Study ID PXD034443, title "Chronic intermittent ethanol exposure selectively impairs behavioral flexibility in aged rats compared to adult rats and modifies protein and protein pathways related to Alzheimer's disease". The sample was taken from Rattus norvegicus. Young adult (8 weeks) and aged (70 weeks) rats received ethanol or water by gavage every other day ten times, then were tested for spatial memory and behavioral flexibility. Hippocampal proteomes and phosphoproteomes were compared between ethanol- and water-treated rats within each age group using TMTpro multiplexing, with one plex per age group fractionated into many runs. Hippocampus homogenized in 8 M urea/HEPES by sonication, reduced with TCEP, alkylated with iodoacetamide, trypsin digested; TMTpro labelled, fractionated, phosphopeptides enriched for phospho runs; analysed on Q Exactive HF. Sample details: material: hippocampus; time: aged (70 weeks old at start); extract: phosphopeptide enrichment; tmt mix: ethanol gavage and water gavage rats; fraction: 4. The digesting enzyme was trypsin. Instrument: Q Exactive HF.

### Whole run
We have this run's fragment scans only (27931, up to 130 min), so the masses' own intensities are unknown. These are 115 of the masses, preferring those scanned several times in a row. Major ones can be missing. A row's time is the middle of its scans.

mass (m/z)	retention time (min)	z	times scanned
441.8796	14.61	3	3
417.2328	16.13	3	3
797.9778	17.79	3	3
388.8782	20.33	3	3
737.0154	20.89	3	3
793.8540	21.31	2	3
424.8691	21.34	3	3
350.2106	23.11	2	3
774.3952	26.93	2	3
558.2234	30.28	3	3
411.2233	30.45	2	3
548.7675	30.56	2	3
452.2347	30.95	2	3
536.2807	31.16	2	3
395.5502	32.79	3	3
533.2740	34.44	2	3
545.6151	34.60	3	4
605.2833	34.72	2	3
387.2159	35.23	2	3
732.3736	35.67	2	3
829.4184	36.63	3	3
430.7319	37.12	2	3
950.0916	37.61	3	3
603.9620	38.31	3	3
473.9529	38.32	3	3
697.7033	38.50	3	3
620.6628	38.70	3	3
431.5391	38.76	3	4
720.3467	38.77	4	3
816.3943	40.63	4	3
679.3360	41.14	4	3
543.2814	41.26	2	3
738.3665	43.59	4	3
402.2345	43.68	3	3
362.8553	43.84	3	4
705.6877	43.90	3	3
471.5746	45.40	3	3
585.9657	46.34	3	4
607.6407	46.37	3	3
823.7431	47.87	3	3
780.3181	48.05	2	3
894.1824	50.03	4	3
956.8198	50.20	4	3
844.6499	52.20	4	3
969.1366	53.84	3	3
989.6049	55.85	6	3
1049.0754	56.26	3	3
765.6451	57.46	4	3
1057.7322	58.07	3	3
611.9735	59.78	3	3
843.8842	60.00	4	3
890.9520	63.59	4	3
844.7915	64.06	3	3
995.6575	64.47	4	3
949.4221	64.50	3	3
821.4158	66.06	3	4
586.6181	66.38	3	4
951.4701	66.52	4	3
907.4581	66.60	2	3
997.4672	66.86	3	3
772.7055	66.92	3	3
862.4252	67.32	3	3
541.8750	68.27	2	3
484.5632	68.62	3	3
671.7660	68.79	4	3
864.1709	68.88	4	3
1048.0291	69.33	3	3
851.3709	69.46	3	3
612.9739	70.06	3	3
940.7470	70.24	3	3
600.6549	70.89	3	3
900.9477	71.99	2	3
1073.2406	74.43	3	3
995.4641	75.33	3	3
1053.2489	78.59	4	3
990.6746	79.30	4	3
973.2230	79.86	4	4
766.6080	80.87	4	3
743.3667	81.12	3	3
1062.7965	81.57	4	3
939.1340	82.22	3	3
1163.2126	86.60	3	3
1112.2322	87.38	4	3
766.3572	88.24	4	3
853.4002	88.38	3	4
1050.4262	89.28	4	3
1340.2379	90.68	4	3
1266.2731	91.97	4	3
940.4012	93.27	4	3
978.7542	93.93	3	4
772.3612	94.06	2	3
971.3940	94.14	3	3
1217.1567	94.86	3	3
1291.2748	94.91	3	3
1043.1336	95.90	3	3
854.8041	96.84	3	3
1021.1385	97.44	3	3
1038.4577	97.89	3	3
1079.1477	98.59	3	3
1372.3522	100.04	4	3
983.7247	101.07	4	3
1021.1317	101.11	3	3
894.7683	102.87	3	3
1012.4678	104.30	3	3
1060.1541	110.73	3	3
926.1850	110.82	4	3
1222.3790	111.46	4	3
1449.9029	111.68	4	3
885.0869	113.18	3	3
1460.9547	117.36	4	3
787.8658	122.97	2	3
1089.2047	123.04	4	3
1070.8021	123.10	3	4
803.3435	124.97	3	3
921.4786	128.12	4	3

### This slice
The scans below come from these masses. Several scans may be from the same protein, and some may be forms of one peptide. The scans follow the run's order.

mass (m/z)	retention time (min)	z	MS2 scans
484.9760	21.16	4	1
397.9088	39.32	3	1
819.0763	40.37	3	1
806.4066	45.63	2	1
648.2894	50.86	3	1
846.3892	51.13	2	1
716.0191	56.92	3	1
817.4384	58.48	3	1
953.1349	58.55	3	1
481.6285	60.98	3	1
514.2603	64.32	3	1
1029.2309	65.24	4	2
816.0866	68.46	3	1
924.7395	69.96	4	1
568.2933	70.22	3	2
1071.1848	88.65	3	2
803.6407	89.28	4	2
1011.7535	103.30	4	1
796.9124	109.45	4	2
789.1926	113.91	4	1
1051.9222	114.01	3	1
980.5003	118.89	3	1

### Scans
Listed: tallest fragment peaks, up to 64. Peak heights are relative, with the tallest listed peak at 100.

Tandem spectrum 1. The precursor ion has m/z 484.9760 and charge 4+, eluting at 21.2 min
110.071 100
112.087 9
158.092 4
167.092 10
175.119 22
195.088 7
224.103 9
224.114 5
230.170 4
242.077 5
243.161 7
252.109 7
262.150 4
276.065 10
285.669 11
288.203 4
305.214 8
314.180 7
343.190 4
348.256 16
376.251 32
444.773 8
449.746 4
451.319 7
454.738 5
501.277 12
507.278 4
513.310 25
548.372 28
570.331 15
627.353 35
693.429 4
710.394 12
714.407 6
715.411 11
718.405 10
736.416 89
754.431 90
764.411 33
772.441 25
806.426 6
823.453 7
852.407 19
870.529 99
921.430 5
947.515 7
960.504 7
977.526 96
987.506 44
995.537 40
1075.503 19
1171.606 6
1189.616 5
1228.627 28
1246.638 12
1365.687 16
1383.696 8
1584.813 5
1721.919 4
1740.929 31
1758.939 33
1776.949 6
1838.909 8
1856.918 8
What each peak is: [(175.119, "y1"), (262.150, "y2"), (852.407, "y7"), (376.251, "b1"), (513.310, "b2"), (570.331, "b3"), (285.669, "b3(2+)"), (627.353, "b4"), (314.180, "b4(2+)"), (764.411, "b5"), (158.092, "y1-17"), (501.277, "y5-98"), (754.431, "y7-98"), (921.430, "y8-98"), (1075.503, "y10-98"), (987.506, "b8-98"), (348.256, "a1"), (736.416, "a5"), (167.092, "int. HG-28"), (195.088, "int. HG"), (252.109, "int. HGG"), (110.071, "immonium H"), (112.087, "immonium R-17"), (305.214, "cleaved tag")]
Plausible peptides:
1) (tmtpro)-AHGGHPGS(ph)PRGS(ph)LSR (prob. 0.85)
2) (tmtpro)-AHGGHPGS(ph)PRGSLS(ph)R (prob. 0.15)
Source protein: Proline-rich transmembrane protein 2 (Prrt2, D3ZFB6)

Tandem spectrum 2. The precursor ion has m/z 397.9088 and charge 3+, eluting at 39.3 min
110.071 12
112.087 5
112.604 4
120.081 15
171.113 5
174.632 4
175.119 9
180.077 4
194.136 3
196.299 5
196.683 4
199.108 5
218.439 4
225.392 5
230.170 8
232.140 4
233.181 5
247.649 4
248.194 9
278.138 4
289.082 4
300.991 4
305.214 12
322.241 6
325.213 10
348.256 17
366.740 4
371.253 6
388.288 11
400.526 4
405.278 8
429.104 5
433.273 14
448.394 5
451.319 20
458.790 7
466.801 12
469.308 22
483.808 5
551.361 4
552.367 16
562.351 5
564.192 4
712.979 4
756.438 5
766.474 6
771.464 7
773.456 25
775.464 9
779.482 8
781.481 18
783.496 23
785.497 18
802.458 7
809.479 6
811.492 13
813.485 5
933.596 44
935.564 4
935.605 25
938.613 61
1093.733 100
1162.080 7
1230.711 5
What each peak is: -
Plausible peptides: unidentified

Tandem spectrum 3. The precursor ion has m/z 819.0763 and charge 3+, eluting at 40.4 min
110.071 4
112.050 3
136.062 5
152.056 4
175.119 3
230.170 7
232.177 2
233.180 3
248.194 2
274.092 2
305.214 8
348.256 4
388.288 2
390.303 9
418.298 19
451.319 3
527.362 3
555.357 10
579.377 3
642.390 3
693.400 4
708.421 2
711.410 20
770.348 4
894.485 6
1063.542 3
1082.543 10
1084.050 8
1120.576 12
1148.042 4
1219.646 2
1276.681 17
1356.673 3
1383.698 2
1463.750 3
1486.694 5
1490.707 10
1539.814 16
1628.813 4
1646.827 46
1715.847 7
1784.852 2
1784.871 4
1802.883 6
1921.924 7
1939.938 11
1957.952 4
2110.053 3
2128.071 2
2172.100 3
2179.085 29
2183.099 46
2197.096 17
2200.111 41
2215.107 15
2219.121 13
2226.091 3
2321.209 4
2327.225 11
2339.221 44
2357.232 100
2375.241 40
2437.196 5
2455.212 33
What each peak is: [(451.319, "y1"), (579.377, "y2"), (708.421, "y3"), (894.485, "y5"), (1120.576, "y7"), (1276.681, "y8"), (1646.827, "y12"), (418.298, "b1"), (555.357, "b2"), (642.390, "b3"), (1628.813, "y12-18"), (1715.847, "y13-98"), (1802.883, "y14-98"), (1939.938, "y15-98"), (711.410, "b4-98"), (1463.750, "b11-98"), (390.303, "a1"), (527.362, "a2"), (2455.212, "prec"), (110.071, "immonium H"), (305.214, "cleaved tag")]
Plausible peptides:
1) (tmtpro)-IHSS(ph)PSADRPEGEEQK(tmtpro) (prob. 0.95)
2) (tmtpro)-IHSSPS(ph)ADRPEGEEQK(tmtpro) (prob. 0.05)
Source protein: GPRIN family member 3 (Gprin3, A0ABK0LZG4)

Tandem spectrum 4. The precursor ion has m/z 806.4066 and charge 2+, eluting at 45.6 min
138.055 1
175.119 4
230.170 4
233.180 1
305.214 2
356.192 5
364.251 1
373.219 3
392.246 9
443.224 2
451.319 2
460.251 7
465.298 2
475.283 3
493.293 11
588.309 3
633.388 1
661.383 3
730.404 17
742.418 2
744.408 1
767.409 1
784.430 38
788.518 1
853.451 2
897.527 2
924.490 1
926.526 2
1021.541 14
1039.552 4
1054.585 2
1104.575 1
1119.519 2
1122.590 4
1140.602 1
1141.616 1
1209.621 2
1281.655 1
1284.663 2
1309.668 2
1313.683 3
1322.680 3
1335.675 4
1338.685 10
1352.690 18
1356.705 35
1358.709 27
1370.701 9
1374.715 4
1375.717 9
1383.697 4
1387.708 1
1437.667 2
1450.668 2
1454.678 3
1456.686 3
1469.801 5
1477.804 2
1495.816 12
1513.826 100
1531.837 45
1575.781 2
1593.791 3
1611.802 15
What each peak is: [(175.119, "y1"), (373.219, "y3"), (460.251, "y4"), (588.309, "y5"), (784.430, "y7"), (1119.519, "y10"), (392.246, "b1"), (493.293, "b2"), (661.383, "b4"), (356.192, "y3-17"), (443.224, "y4-17"), (767.409, "y7-17"), (853.451, "y8-98"), (924.490, "y9-98"), (1021.541, "y10-98"), (1122.590, "y11-98"), (475.283, "b2-18"), (730.404, "b5-98"), (926.526, "b7-98"), (1054.585, "b8-98"), (1141.616, "b9-98"), (364.251, "a1"), (465.298, "a2"), (633.388, "a4"), (1611.802, "prec"), (305.214, "cleaved tag")]
Plausible peptides:
1) (tmtpro)-STPAS(ph)PVQSPTR (prob. 0.99)
Source protein: Beta-adducin (Add2, Q05764)

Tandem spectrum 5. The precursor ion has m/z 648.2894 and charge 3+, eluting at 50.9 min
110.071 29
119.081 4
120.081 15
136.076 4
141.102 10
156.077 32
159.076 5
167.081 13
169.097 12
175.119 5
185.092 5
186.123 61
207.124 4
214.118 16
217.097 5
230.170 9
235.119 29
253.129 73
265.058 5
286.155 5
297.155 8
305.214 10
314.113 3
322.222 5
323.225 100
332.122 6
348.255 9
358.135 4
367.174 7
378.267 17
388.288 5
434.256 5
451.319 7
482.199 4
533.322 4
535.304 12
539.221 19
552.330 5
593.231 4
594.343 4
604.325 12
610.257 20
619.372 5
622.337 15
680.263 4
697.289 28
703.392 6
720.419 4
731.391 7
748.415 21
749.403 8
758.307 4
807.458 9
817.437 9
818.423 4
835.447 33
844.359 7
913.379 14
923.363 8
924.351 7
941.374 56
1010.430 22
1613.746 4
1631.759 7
What each peak is: [(156.077, "y1"), (253.129, "y2"), (367.174, "y3"), (482.199, "y4"), (539.221, "y5"), (610.257, "y6"), (697.289, "y7"), (844.359, "y8"), (619.372, "b3"), (748.415, "b4"), (835.447, "b5"), (235.119, "y2-18"), (593.231, "y6-17"), (680.263, "y7-17"), (913.379, "y9-98"), (1010.430, "y10-98"), (731.391, "b4-17"), (817.437, "b5-18"), (818.423, "b5-17"), (720.419, "a4"), (807.458, "a5"), (159.076, "int. SA"), (167.081, "int. SP-18"), (185.092, "int. SP"), (265.058, "int. PS(ph)"), (358.135, "int. AGDN"), (110.071, "immonium H"), (120.081, "immonium F"), (305.214, "cleaved tag")]
Plausible peptides:
1) (tmtpro)-NVTESPS(ph)FSAGDNPH (prob. 0.99)
Source protein: Myelin-associated glycoprotein (Mag, P07722)

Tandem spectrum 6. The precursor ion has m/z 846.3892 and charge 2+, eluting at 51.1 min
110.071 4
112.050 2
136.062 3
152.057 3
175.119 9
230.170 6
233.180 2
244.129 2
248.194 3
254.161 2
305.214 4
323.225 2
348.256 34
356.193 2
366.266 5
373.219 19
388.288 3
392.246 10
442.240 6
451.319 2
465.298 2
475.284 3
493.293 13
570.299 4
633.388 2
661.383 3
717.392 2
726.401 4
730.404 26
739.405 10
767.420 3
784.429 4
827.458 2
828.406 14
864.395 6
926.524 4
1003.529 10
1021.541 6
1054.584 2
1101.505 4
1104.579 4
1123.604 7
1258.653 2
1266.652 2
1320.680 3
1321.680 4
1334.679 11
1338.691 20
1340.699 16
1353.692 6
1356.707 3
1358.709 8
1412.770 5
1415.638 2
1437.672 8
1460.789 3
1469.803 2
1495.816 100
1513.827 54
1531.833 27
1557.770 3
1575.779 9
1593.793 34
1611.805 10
Against scan 4, the neutral mass is about 79.97 Da heavier. Recurring here: that scan's b1, b2, b4, y1 and y3. Moved by the same mass: that scan's y7 to 864.395.
What each peak is: [(175.119, "y1"), (373.219, "y3"), (864.395, "y7"), (392.246, "b1"), (493.293, "b2"), (661.383, "b4"), (356.193, "y3-17"), (442.240, "y4-98"), (570.299, "y5-98"), (1101.505, "y10-98"), (475.284, "b2-18"), (730.404, "b5-98"), (827.458, "b6-98"), (926.524, "b7-98"), (1054.584, "b8-98"), (465.298, "a2"), (633.388, "a4"), (305.214, "cleaved tag")]
Plausible peptides:
1) (tmtpro)-STPAS(ph)PVQS(ph)PTR (prob. 0.99)
Source protein: Beta-adducin (Add2, Q05764)

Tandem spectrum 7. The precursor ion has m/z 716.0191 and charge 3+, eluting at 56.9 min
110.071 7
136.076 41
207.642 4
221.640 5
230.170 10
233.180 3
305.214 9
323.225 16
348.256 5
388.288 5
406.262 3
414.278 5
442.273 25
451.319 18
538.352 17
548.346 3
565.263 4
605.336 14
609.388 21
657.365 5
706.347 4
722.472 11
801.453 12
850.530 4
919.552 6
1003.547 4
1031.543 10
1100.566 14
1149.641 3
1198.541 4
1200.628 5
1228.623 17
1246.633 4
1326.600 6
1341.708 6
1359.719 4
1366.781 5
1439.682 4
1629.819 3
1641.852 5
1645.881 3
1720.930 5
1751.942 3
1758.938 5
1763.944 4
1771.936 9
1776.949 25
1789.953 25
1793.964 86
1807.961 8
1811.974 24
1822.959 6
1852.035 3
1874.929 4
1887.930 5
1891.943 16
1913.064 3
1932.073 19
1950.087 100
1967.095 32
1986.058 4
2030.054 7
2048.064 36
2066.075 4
What each peak is: [(451.319, "y1"), (538.352, "y2"), (609.388, "y3"), (722.472, "y4"), (850.530, "y5"), (548.346, "b2"), (565.263, "b7(2+)"), (919.552, "y6-98"), (1149.641, "y8-98"), (801.453, "b5-98"), (1031.543, "b7-98"), (1198.541, "b8-98"), (1326.600, "b9-98"), (1439.682, "b10-98"), (305.214, "cleaved tag")]
Plausible peptides:
1) (tmtpro)-SRS(ph)PSTES(ph)QLASK(tmtpro) (prob. 0.65)
2) (tmtpro)-SRSPS(ph)TES(ph)QLASK(tmtpro) (prob. 0.30)
Source protein: Beta-adducin (Add2, Q05764)

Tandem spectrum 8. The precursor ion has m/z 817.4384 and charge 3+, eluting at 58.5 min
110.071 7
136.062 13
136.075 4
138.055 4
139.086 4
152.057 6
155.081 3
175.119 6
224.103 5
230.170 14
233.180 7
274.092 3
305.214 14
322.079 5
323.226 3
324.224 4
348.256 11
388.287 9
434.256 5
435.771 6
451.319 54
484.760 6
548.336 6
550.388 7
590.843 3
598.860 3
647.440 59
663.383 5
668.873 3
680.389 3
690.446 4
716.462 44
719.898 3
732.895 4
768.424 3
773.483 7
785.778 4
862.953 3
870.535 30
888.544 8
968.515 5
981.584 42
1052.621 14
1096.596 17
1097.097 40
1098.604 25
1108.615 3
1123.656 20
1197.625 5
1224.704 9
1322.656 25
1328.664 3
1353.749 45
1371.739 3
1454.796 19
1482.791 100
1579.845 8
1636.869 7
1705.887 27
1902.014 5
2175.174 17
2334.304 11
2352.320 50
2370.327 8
What each peak is: [(451.319, "y1"), (550.388, "y2"), (647.440, "y3"), (324.224, "y3(2+)"), (968.515, "y6"), (484.760, "y6(2+)"), (434.256, "b1"), (981.584, "b3"), (1052.621, "b4"), (1123.656, "b5"), (1224.704, "b6"), (1353.749, "b7"), (1482.791, "b8"), (1579.845, "b9"), (1636.869, "b10"), (716.462, "y4-98"), (773.483, "y5-98"), (870.535, "y6-98"), (435.771, "y6-98(2+)"), (1371.739, "y11-98"), (732.895, "b8-18(2+)"), (1705.887, "b11-98"), (1902.014, "b13-98"), (1454.796, "a8"), (155.081, "int. PG"), (322.079, "int. PGS(ph)"), (548.336, "int. K(tmtpro)D"), (305.214, "cleaved tag")]
Plausible peptides:
1) (tmtpro)-EK(tmtpro)DAATEEPGS(ph)PVK(tmtpro) (prob. 0.99)
Source protein: Beta-adducin (Add2, Q05764)

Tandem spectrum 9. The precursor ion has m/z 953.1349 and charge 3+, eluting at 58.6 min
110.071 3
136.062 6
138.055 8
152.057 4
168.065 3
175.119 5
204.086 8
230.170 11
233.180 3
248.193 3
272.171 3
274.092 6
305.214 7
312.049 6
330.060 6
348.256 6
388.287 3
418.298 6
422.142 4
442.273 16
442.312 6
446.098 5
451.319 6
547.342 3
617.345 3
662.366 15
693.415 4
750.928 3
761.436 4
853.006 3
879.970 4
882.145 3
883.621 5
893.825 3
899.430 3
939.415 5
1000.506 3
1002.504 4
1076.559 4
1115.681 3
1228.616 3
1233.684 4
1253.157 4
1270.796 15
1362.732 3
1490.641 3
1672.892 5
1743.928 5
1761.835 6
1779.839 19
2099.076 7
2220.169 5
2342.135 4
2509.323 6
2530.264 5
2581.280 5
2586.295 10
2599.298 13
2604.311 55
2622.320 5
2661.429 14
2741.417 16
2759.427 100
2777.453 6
What each peak is: [(175.119, "y1"), (272.171, "y2"), (1233.684, "y9"), (617.345, "y9(2+)"), (1362.732, "y10"), (1672.892, "y14"), (1743.928, "y15"), (442.273, "b1"), (110.071, "immonium H"), (305.214, "cleaved tag")]
Plausible peptides:
1) (tmtpro)-HPS(ph)S(ph)QLAGPGVEGGEGTQK(tmtpro)PR (prob. 0.90)
Source protein: Proline-rich transmembrane protein 2 (Prrt2, D3ZFB6)

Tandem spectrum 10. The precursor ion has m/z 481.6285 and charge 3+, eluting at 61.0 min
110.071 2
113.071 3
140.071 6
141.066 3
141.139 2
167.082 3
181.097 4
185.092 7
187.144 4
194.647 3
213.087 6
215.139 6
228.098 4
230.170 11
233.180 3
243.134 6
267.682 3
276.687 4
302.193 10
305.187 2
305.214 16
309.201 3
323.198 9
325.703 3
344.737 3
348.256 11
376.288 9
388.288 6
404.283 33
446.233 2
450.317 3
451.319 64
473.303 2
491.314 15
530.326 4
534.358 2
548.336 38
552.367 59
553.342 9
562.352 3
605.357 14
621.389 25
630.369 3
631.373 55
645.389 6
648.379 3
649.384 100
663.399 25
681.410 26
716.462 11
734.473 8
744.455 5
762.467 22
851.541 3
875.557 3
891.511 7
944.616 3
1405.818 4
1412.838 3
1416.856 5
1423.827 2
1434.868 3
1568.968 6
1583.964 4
What each peak is: [(451.319, "y1"), (552.367, "y2"), (276.687, "y2(2+)"), (681.410, "y3"), (404.283, "b1"), (491.314, "b2"), (548.336, "b3"), (649.384, "b4"), (762.467, "b5"), (891.511, "b6"), (534.358, "y2-18"), (267.682, "y2-18(2+)"), (663.399, "y3-18"), (473.303, "b2-18"), (530.326, "b3-18"), (631.373, "b4-18"), (744.455, "b5-18"), (376.288, "a1"), (621.389, "a4"), (734.473, "a5"), (187.144, "int. TL-28"), (215.139, "int. TL"), (243.134, "int. LE"), (305.214, "cleaved tag")]
Plausible peptides:
1) (tmtpro)-VSGTLETK(tmtpro) (prob. 0.99)
Source protein: Non-selective voltage-gated ion channel VDAC2 (Vdac2, P81155)

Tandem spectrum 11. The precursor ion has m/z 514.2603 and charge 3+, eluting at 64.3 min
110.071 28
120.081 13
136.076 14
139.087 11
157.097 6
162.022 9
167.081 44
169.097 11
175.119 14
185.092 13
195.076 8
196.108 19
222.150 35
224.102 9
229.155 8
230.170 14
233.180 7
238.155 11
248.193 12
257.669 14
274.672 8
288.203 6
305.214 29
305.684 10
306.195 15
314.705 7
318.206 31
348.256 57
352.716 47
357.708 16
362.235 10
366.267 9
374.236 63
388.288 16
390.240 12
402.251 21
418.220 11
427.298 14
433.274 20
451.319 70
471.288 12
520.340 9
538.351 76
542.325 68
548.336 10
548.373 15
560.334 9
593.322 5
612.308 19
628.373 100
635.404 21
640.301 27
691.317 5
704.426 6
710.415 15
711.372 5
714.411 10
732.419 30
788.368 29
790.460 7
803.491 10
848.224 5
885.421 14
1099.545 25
What each peak is: [(451.319, "y1"), (538.351, "y2"), (635.404, "y3"), (318.206, "y3(2+)"), (640.301, "b3"), (520.340, "y2-18"), (704.426, "y4-98"), (352.716, "y4-98(2+)"), (803.491, "y5-98"), (402.251, "y5-98(2+)"), (471.288, "b2-98"), (542.325, "b3-98"), (612.308, "a3"), (305.214, "cleaved tag")]
Plausible peptides:
1) (tmtpro)-S(ph)PAVS(ph)PSK(tmtpro) (prob. 0.99)
Source protein: Beta-adducin (Add2, Q05764)

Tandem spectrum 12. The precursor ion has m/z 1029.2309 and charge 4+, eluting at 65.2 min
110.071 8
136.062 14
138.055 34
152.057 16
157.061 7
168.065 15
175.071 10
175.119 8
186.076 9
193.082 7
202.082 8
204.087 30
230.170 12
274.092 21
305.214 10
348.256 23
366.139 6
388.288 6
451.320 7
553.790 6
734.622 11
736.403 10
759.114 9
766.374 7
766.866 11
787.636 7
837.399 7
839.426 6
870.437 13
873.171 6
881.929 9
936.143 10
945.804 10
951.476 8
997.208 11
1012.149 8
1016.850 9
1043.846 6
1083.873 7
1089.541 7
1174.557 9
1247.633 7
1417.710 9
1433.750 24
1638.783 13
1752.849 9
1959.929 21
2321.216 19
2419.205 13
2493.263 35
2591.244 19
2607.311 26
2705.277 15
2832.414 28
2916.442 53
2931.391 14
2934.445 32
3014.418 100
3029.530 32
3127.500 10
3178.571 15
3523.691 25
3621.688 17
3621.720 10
What each peak is: [(193.082, "y2"), (553.790, "b4(2+)"), (766.374, "b8(2+)"), (2419.205, "b13"), (2591.244, "b15"), (2705.277, "b16"), (2931.391, "b18"), (1638.783, "b21(2+)"), (3621.688, "b25"), (175.071, "y2-18"), (1089.541, "b4-17"), (1433.750, "b8-98"), (2321.216, "b13-98"), (2493.263, "b15-98"), (2607.311, "b16-98"), (2934.445, "b19-98"), (3014.418, "b19-18"), (3127.500, "b20-18"), (3178.571, "b21-98"), (3523.691, "b25-98"), (202.082, "int. NS"), (110.071, "immonium H"), (305.214, "cleaved tag")]
Plausible peptides:
1) (tmtpro)-SK(tmtpro)S(ph)DNSSHPQK(tmtpro)DDGDNPETIMSSGNVNSSS (prob. 0.45)
2) (tmtpro)-S(ph)K(tmtpro)SDNSSHPQK(tmtpro)DDGDNPETIMSSGNVNSSS (prob. 0.35)
Source protein: Sphingosine 1-phosphate receptor 1 (S1pr1, P48303), if the peptide is right

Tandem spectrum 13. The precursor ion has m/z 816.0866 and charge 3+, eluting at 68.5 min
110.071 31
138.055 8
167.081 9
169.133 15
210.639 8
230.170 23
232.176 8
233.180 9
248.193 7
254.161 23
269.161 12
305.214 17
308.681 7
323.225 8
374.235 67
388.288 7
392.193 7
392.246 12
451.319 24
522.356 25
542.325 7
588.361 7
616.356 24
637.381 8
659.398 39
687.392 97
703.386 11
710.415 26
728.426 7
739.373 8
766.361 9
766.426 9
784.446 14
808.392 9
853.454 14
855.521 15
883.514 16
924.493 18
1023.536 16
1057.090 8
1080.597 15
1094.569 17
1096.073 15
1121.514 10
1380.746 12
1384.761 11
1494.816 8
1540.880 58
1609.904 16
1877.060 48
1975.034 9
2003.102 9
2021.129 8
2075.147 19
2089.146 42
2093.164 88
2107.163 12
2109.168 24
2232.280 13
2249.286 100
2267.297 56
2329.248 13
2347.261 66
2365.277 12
What each peak is: [(451.319, "y1"), (522.356, "y2"), (637.381, "y3"), (766.426, "y4"), (853.454, "y5"), (924.493, "y6"), (1540.880, "y9"), (1975.034, "y13"), (739.373, "b4"), (1609.904, "y10-98"), (1877.060, "y13-98"), (542.325, "b3-98"), (808.392, "b5-98"), (305.214, "cleaved tag")]
Plausible peptides:
1) (tmtpro)-S(ph)PAVS(ph)PSK(tmtpro)ASEDAK(tmtpro) (prob. 0.85)
2) (tmtpro)-S(ph)PAVSPS(ph)K(tmtpro)ASEDAK(tmtpro) (prob. 0.10)
Source protein: Beta-adducin (Add2, Q05764)

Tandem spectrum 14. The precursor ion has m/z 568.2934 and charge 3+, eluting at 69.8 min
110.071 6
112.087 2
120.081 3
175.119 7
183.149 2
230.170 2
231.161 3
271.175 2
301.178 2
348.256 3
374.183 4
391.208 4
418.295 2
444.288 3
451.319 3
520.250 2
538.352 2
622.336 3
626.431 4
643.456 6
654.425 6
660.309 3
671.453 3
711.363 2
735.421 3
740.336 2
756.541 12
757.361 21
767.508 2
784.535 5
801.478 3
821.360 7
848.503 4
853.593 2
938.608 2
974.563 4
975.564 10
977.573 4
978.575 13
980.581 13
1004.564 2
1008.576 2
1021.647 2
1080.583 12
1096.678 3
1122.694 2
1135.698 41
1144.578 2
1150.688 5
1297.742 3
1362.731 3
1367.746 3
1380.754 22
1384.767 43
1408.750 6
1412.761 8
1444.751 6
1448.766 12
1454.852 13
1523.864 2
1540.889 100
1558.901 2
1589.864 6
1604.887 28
What each peak is: [(175.119, "y1"), (231.161, "b1(2+)"), (671.453, "b3"), (784.535, "b4"), (938.608, "b6"), (391.208, "y3-98"), (520.250, "y4-98"), (821.360, "y7-98"), (1144.578, "y10-98"), (271.175, "b2-17(2+)"), (654.425, "b3-17"), (767.508, "b4-17"), (1021.647, "b7-64"), (1150.688, "b8-64"), (643.456, "a3"), (756.541, "a4"), (112.087, "immonium R-17"), (120.081, "immonium F")]
Plausible peptides:
1) (tmtpro)-RPIIPGM(ox)EFS(ph)R (prob. 0.90)
Source protein: Sphingosine 1-phosphate receptor 1 (S1pr1, P48303)

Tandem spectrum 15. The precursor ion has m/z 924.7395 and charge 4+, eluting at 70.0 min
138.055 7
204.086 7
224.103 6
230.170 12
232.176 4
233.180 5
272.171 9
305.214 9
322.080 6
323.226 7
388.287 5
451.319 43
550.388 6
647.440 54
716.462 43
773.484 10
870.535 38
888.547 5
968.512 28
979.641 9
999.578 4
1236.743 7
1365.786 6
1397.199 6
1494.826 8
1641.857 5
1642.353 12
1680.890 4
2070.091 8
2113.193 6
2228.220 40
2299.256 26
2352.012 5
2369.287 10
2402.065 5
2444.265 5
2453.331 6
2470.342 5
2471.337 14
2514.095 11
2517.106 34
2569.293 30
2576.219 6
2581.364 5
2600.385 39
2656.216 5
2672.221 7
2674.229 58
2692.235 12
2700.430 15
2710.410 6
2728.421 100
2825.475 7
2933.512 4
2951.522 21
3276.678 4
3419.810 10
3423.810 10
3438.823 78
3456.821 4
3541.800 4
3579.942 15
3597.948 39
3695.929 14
Compared with scan 8, this peptide measures about 1245.64 Da heavier. Shared peaks include that scan's y1, y2, y3 and y6. Moved by the same mass: scan 8's b6 to 2470.342 (b14 here), b8 to 2728.421 (b16 here), b9 to 2825.475 (b17 here).
What each peak is: [(451.319, "y1"), (550.388, "y2"), (647.440, "y3"), (968.512, "y6"), (979.641, "b3"), (1236.743, "b5"), (2470.342, "b14"), (2728.421, "b16"), (2825.475, "b17"), (716.462, "y4-98"), (773.484, "y5-98"), (870.535, "y6-98"), (999.578, "y7-98"), (2453.331, "b14-17"), (2710.410, "b16-18"), (2951.522, "b19-98"), (2700.430, "a16"), (3695.929, "prec"), (322.080, "int. PGS(ph)"), (305.214, "cleaved tag"), (2471.337, "b14 iso1")]
Plausible peptides:
1) (tmtpro)-K(tmtpro)LEQEQEGEK(tmtpro)DAATEEPGS(ph)PVK(tmtpro) (prob. 0.98)
Source protein: Beta-adducin (Add2, Q05764)

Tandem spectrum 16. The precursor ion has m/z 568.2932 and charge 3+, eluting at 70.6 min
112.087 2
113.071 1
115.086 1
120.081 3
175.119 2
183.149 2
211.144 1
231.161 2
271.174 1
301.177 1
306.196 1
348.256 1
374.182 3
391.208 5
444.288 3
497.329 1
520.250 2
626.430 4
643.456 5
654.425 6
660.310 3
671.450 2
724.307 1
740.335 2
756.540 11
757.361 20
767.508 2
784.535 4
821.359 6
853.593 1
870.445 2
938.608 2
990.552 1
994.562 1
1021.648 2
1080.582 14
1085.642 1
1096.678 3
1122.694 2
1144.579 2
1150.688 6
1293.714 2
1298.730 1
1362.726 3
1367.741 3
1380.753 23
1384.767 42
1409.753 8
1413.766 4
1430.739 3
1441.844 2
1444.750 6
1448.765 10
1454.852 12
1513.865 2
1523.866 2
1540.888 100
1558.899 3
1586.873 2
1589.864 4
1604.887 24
Same precursor as scan 14. Recurring here: scan 14's b1(2+), b3, b4, b6 and y1.
What each peak is: [(175.119, "y1"), (231.161, "b1(2+)"), (671.450, "b3"), (784.535, "b4"), (938.608, "b6"), (1085.642, "b7"), (391.208, "y3-98"), (520.250, "y4-98"), (724.307, "y6-98"), (821.359, "y7-98"), (1144.579, "y10-98"), (271.174, "b2-17(2+)"), (654.425, "b3-17"), (767.508, "b4-17"), (1021.648, "b7-64"), (1150.688, "b8-64"), (643.456, "a3"), (756.540, "a4"), (112.087, "immonium R-17"), (120.081, "immonium F")]
Plausible peptides:
1) (tmtpro)-RPIIPGM(ox)EFS(ph)R (prob. 0.90)
Source protein: Sphingosine 1-phosphate receptor 1 (S1pr1, P48303)

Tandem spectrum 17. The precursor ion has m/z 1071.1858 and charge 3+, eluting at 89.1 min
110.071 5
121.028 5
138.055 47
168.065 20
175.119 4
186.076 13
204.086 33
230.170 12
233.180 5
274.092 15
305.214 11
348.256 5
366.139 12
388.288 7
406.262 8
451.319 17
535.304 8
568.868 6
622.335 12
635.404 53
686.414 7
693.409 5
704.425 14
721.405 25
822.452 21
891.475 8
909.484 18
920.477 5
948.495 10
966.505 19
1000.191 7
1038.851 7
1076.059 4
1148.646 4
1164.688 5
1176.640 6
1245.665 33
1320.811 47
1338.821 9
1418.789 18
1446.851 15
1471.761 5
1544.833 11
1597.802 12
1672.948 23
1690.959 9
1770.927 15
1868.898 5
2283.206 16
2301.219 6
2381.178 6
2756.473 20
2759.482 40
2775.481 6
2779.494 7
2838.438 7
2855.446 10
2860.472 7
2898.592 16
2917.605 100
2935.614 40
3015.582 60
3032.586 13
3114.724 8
What each peak is: [(451.319, "y1"), (635.404, "y3"), (1418.789, "y7"), (1868.898, "y11"), (406.262, "b1"), (535.304, "b2"), (622.335, "b3"), (721.405, "b4"), (822.452, "b5"), (909.484, "b6"), (966.505, "b7"), (1176.640, "b9"), (704.425, "y4-98"), (568.868, "y5-98(2+)"), (1320.811, "y7-98"), (1544.833, "y9-98"), (1770.927, "y11-98"), (891.475, "b6-18"), (948.495, "b7-18"), (1245.665, "b10-98"), (1471.761, "b12-98"), (693.409, "a4"), (1148.646, "a9"), (305.214, "cleaved tag")]
Plausible peptides:
1) (tmtpro)-TESVTSGPLS(ph)PEGS(ph)PSK(tmtpro)S(ph)PSK(tmtpro) (prob. 0.99)
Source protein: Beta-adducin (Add2, Q05764)

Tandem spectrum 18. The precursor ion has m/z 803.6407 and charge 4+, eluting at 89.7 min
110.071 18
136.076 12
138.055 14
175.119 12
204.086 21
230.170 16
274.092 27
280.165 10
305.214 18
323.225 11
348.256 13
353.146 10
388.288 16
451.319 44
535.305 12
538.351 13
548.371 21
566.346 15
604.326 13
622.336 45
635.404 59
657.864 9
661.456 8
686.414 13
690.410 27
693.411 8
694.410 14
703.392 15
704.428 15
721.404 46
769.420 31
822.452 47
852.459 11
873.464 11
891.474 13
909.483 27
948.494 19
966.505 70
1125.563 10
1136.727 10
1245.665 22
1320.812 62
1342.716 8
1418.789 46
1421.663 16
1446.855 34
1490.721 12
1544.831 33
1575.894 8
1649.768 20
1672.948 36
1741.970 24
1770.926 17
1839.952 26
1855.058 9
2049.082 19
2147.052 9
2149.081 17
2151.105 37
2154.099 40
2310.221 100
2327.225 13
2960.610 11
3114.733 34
Same neutral mass as scan 17, at another charge. The peaks in common include scan 17's b3, b4, b5, b6, b7, y1, y3 and y7.
What each peak is: [(451.319, "y1"), (538.351, "y2"), (635.404, "y3"), (1418.789, "y7"), (535.305, "b2"), (622.336, "b3"), (721.404, "b4"), (822.452, "b5"), (909.483, "b6"), (966.505, "b7"), (704.428, "y4-98"), (1136.727, "y5-98"), (1320.812, "y7-98"), (1544.831, "y9-98"), (1770.926, "y11-98"), (604.326, "b3-18"), (703.392, "b4-18"), (891.474, "b6-18"), (948.494, "b7-18"), (1245.665, "b10-98"), (1342.716, "b11-98"), (693.411, "a4"), (305.214, "cleaved tag")]
Plausible peptides:
1) (tmtpro)-TESVTSGPLS(ph)PEGS(ph)PSK(tmtpro)S(ph)PSK(tmtpro) (prob. 0.98)
Source protein: Beta-adducin (Add2, Q05764)

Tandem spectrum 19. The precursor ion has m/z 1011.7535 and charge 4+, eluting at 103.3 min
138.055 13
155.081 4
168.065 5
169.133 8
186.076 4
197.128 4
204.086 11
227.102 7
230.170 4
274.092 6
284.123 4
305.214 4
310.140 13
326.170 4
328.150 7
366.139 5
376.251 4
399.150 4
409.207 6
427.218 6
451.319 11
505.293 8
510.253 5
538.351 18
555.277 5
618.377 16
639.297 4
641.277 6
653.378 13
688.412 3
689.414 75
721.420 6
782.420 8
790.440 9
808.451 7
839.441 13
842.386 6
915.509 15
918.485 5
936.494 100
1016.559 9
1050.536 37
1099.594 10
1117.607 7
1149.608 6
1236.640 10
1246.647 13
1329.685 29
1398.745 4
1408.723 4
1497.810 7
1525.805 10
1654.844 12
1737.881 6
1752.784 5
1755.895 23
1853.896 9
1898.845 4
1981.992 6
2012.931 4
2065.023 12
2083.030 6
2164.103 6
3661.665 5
What each peak is: [(451.319, "y1"), (538.351, "y2"), (653.378, "y3"), (782.420, "y4"), (839.441, "y5"), (936.494, "y6"), (1050.536, "y7"), (1149.608, "y8"), (1236.640, "y9"), (376.251, "b1"), (505.293, "b2"), (618.377, "b3"), (689.414, "b4"), (915.509, "b6"), (1016.559, "b7"), (1117.607, "b8"), (1246.647, "b9"), (918.485, "y6-18"), (1099.594, "b8-18"), (1329.685, "b10-98"), (1525.805, "b12-98"), (1654.844, "b13-98"), (1755.895, "b14-98"), (1981.992, "b16-98"), (2083.030, "b17-98"), (155.081, "int. PG"), (169.133, "int. PV-28"), (197.128, "int. PV"), (227.102, "int. PE"), (284.123, "int. PGE"), (310.140, "int. PET-18"), (326.170, "int. PVE"), (328.150, "int. PET"), (399.150, "int. PGED"), (427.218, "int. PVET"), (555.277, "int. PETVQ"), (305.214, "cleaved tag")]
Plausible peptides:
1) (tmtpro)-AELAPETTET(ph)PVETPETVQATDLSVNPGEDSK(tmtpro) (prob. 0.90)
Source protein: Proline-rich transmembrane protein 2 (Prrt2, D3ZFB6)

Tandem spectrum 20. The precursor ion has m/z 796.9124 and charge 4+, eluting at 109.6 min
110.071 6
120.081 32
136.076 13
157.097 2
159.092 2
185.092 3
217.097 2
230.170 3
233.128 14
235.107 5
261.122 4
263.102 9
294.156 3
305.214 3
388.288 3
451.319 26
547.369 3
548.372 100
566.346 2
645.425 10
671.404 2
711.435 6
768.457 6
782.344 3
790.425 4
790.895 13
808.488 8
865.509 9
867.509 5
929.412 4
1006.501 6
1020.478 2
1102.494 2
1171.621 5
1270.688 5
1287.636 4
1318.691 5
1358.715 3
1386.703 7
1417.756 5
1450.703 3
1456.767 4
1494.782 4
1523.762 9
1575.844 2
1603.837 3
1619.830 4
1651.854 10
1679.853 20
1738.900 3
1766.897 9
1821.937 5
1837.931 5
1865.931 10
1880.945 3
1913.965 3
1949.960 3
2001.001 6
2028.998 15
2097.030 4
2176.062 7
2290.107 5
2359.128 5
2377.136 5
What each peak is: [(451.319, "y1"), (548.372, "y2"), (711.435, "y3"), (808.488, "y4"), (263.102, "b2"), (1020.478, "b8"), (1287.636, "b11"), (1386.703, "b12"), (1523.762, "b13"), (790.895, "b14(2+)"), (1679.853, "b15"), (1865.931, "b16"), (2028.998, "b17"), (2176.062, "b18"), (2290.107, "b19"), (2377.136, "b20"), (2359.128, "b20-18"), (235.107, "a2"), (1358.715, "a12"), (1651.854, "a15"), (1837.931, "a16"), (2001.001, "a17"), (157.097, "int. GV"), (185.092, "int. SP"), (233.128, "int. PY-28"), (261.122, "int. PY"), (294.156, "int. VHG"), (110.071, "immonium H"), (120.081, "immonium F"), (136.076, "immonium Y"), (159.092, "immonium W"), (305.214, "cleaved tag")]
Plausible peptides:
1) FDFPDELRPAVVHGVWYFNSPYPK(tmtpro) (prob. 0.99)
Source protein: Myelin-associated glycoprotein (Mag, P07722)

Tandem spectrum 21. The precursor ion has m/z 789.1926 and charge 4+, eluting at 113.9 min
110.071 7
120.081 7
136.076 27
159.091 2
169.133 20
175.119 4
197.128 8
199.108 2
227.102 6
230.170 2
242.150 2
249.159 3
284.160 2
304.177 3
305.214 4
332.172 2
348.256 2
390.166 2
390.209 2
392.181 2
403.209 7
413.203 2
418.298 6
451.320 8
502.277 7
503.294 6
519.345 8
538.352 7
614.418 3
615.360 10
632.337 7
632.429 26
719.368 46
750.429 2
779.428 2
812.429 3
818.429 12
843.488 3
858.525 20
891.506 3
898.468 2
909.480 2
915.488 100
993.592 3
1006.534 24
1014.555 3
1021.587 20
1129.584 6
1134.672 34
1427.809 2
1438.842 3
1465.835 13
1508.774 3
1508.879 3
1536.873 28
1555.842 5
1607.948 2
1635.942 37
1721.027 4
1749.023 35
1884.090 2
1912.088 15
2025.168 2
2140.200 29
What each peak is: [(175.119, "y1"), (390.209, "y3"), (503.294, "y4"), (632.337, "y5"), (719.368, "y6"), (818.429, "y7"), (915.488, "y8"), (1014.555, "y9"), (1129.584, "y10"), (418.298, "b1"), (519.345, "b2"), (632.429, "b3"), (858.525, "b5"), (1021.587, "b6"), (1134.672, "b7"), (1465.835, "b10"), (1536.873, "b11"), (1635.942, "b12"), (1749.023, "b13"), (1912.088, "b14"), (2025.168, "b15"), (2140.200, "b16"), (898.468, "y8-17"), (614.418, "b3-18"), (993.592, "a6"), (1508.879, "a11"), (1607.948, "a12"), (1721.027, "a13"), (1884.090, "a14"), (169.133, "int. VP-28"), (197.128, "int. VP"), (199.108, "int. PE-28"), (227.102, "int. PE"), (242.150, "int. IQ"), (284.160, "int. PVS"), (332.172, "int. PPH"), (390.166, "int. PEY"), (392.181, "int. YID"), (403.209, "int. PPHA"), (413.203, "int. PVSE"), (502.277, "int. PPHAV"), (615.360, "int. PPHAVI"), (110.071, "immonium H"), (136.076, "immonium Y"), (305.214, "cleaved tag")]
Plausible peptides:
1) (tmtpro)-LTLPEYLPPHAVIYIDVPVSEIQSR (prob. 0.99)
Source protein: NADH dehydrogenase [ubiquinone] 1 alpha subcomplex subunit 10, mitochondrial (Ndufa10, Q561S0)

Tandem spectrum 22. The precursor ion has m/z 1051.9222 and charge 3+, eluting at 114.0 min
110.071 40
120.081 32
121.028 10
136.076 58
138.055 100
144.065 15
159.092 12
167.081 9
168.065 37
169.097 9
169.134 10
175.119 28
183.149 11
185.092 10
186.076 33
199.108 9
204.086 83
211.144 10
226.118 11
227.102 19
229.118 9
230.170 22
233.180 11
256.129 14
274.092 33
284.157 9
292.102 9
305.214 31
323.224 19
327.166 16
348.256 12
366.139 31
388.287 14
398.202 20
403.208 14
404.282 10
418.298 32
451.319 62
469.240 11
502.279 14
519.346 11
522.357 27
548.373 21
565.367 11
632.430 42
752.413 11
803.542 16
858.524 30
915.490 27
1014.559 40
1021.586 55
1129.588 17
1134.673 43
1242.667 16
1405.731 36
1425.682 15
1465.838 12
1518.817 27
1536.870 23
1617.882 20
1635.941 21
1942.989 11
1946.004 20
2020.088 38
The same neutral mass as scan 21, at another charge and at about the same time. Recurring here: that scan's b7, b10, b11, b12, y1, y8, y9 and y10.
What each peak is: [(175.119, "y1"), (915.490, "y8"), (1014.559, "y9"), (1129.588, "y10"), (1242.667, "y11"), (1405.731, "y12"), (1518.817, "y13"), (1617.882, "y14"), (2020.088, "y18"), (418.298, "b1"), (519.346, "b2"), (632.430, "b3"), (858.524, "b5"), (1021.586, "b6"), (1134.673, "b7"), (1465.838, "b10"), (1536.870, "b11"), (1635.941, "b12"), (183.149, "int. LP-28"), (199.108, "int. PE-28"), (211.144, "int. LP"), (227.102, "int. PE"), (229.118, "int. ID"), (403.208, "int. PPHA"), (502.279, "int. PPHAV"), (110.071, "immonium H"), (136.076, "immonium Y"), (305.214, "cleaved tag")]
Plausible peptides:
1) (tmtpro)-LTLPEYLPPHAVIYIDVPVSEIQSR (prob. 0.99)
Source protein: NADH dehydrogenase [ubiquinone] 1 alpha subcomplex subunit 10, mitochondrial (Ndufa10, Q561S0)

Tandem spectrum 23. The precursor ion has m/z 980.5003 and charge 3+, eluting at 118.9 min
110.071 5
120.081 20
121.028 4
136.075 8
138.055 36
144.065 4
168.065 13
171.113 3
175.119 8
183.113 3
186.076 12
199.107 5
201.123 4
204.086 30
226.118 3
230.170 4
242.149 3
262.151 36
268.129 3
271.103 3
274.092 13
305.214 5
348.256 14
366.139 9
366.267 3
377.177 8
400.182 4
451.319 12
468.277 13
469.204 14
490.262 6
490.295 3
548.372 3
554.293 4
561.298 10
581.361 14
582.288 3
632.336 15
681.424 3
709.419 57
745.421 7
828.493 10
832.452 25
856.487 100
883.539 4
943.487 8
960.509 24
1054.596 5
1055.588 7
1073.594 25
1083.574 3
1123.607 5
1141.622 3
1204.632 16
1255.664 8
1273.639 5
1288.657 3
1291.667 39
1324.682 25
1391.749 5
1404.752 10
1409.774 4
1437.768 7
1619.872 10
What each peak is: [(175.119, "y1"), (262.151, "y2"), (377.177, "y3"), (490.262, "y4"), (561.298, "y5"), (632.336, "y6"), (745.421, "y7"), (832.452, "y8"), (960.509, "y9"), (1073.594, "y10"), (1204.632, "y11"), (1291.667, "y12"), (1404.752, "y13"), (468.277, "b1"), (581.361, "b2"), (709.419, "b3"), (856.487, "b4"), (1054.596, "b6"), (1141.622, "b7"), (1255.664, "b8"), (943.487, "y9-17"), (1055.588, "y10-18"), (1123.607, "b7-18"), (1324.682, "b9-98"), (1437.768, "b10-98"), (681.424, "a3"), (828.493, "a4"), (171.113, "int. PT-28"), (183.113, "int. LS-18"), (199.107, "int. PT"), (201.123, "int. LS"), (242.149, "int. LQ"), (400.182, "int. PTSN"), (120.081, "immonium F"), (136.075, "immonium Y"), (305.214, "cleaved tag")]
Plausible peptides:
1) (tmtpro)-YLQFPTSNS(ph)LLSMLQSLAALDSR (prob. 0.99)
Source protein: F-BAR and double SH3 domains protein 2 (Fchsd2, A0A0G2K219)

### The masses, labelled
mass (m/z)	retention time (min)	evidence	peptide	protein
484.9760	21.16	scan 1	(tmtpro)-AHGGHPGS(ph)PRGS(ph)LSR (site uncertain)	Prrt2
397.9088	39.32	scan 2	unknown	-
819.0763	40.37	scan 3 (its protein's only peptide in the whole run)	(tmtpro)-IHSS(ph)PSADRPEGEEQK(tmtpro) (site uncertain)	Gprin3 (rests on one peptide)
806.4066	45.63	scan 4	(tmtpro)-STPAS(ph)PVQSPTR	Add2
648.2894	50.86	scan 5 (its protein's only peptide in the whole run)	(tmtpro)-NVTESPS(ph)FSAGDNPH	Mag (rests on one peptide)
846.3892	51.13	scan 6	(tmtpro)-STPAS(ph)PVQS(ph)PTR	Add2
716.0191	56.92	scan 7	(tmtpro)-SRS(ph)PSTES(ph)QLASK(tmtpro) (site uncertain)	Add2
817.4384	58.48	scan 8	(tmtpro)-EK(tmtpro)DAATEEPGS(ph)PVK(tmtpro)	Add2
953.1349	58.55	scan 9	(tmtpro)-HPS(ph)S(ph)QLAGPGVEGGEGTQK(tmtpro)PR	Prrt2
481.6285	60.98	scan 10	(tmtpro)-VSGTLETK(tmtpro)	Vdac2
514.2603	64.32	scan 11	(tmtpro)-S(ph)PAVS(ph)PSK(tmtpro)	Add2
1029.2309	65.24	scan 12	(tmtpro)-SK(tmtpro)S(ph)DNSSHPQK(tmtpro)DDGDNPETIMSSGNVNSSS (only a guess)	S1pr1, if the peptide is right
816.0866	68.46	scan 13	(tmtpro)-S(ph)PAVS(ph)PSK(tmtpro)ASEDAK(tmtpro) (site uncertain)	Add2
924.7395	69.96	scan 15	(tmtpro)-K(tmtpro)LEQEQEGEK(tmtpro)DAATEEPGS(ph)PVK(tmtpro)	Add2
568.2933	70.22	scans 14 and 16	(tmtpro)-RPIIPGM(ox)EFS(ph)R	S1pr1
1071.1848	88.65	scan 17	(tmtpro)-TESVTSGPLS(ph)PEGS(ph)PSK(tmtpro)S(ph)PSK(tmtpro)	Add2
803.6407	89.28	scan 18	(tmtpro)-TESVTSGPLS(ph)PEGS(ph)PSK(tmtpro)S(ph)PSK(tmtpro)	Add2
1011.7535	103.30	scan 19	(tmtpro)-AELAPETTET(ph)PVETPETVQATDLSVNPGEDSK(tmtpro)	Prrt2
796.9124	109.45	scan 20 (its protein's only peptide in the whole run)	FDFPDELRPAVVHGVWYFNSPYPK(tmtpro)	Mag (rests on one peptide)
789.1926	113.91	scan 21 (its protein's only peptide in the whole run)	(tmtpro)-LTLPEYLPPHAVIYIDVPVSEIQSR	Ndufa10 (rests on one peptide)
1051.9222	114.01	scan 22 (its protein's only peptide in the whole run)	(tmtpro)-LTLPEYLPPHAVIYIDVPVSEIQSR	Ndufa10 (rests on one peptide)
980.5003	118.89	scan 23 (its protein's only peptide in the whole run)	(tmtpro)-YLQFPTSNS(ph)LLSMLQSLAALDSR	Fchsd2 (rests on one peptide)

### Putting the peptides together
- Scans 1, 9 and 19: 3 peptides of Proline-rich transmembrane protein 2 (Prrt2, D3ZFB6). These scans cover residues 65-96 and 235-270 of its 344 residues.
- Scans 4, 6, 7, 8, 11, 13, 15, 17 and 18: 7 peptides of Beta-adducin (Add2, Q05764). These scans cover residues 528-540, 576-609, 614-627 and 683-703 of its 725 residues.
- Scans 5 and 20: 2 peptides of Myelin-associated glycoprotein (Mag, P07722). These scans cover residues 44-67 and 541-555 of its 626 residues.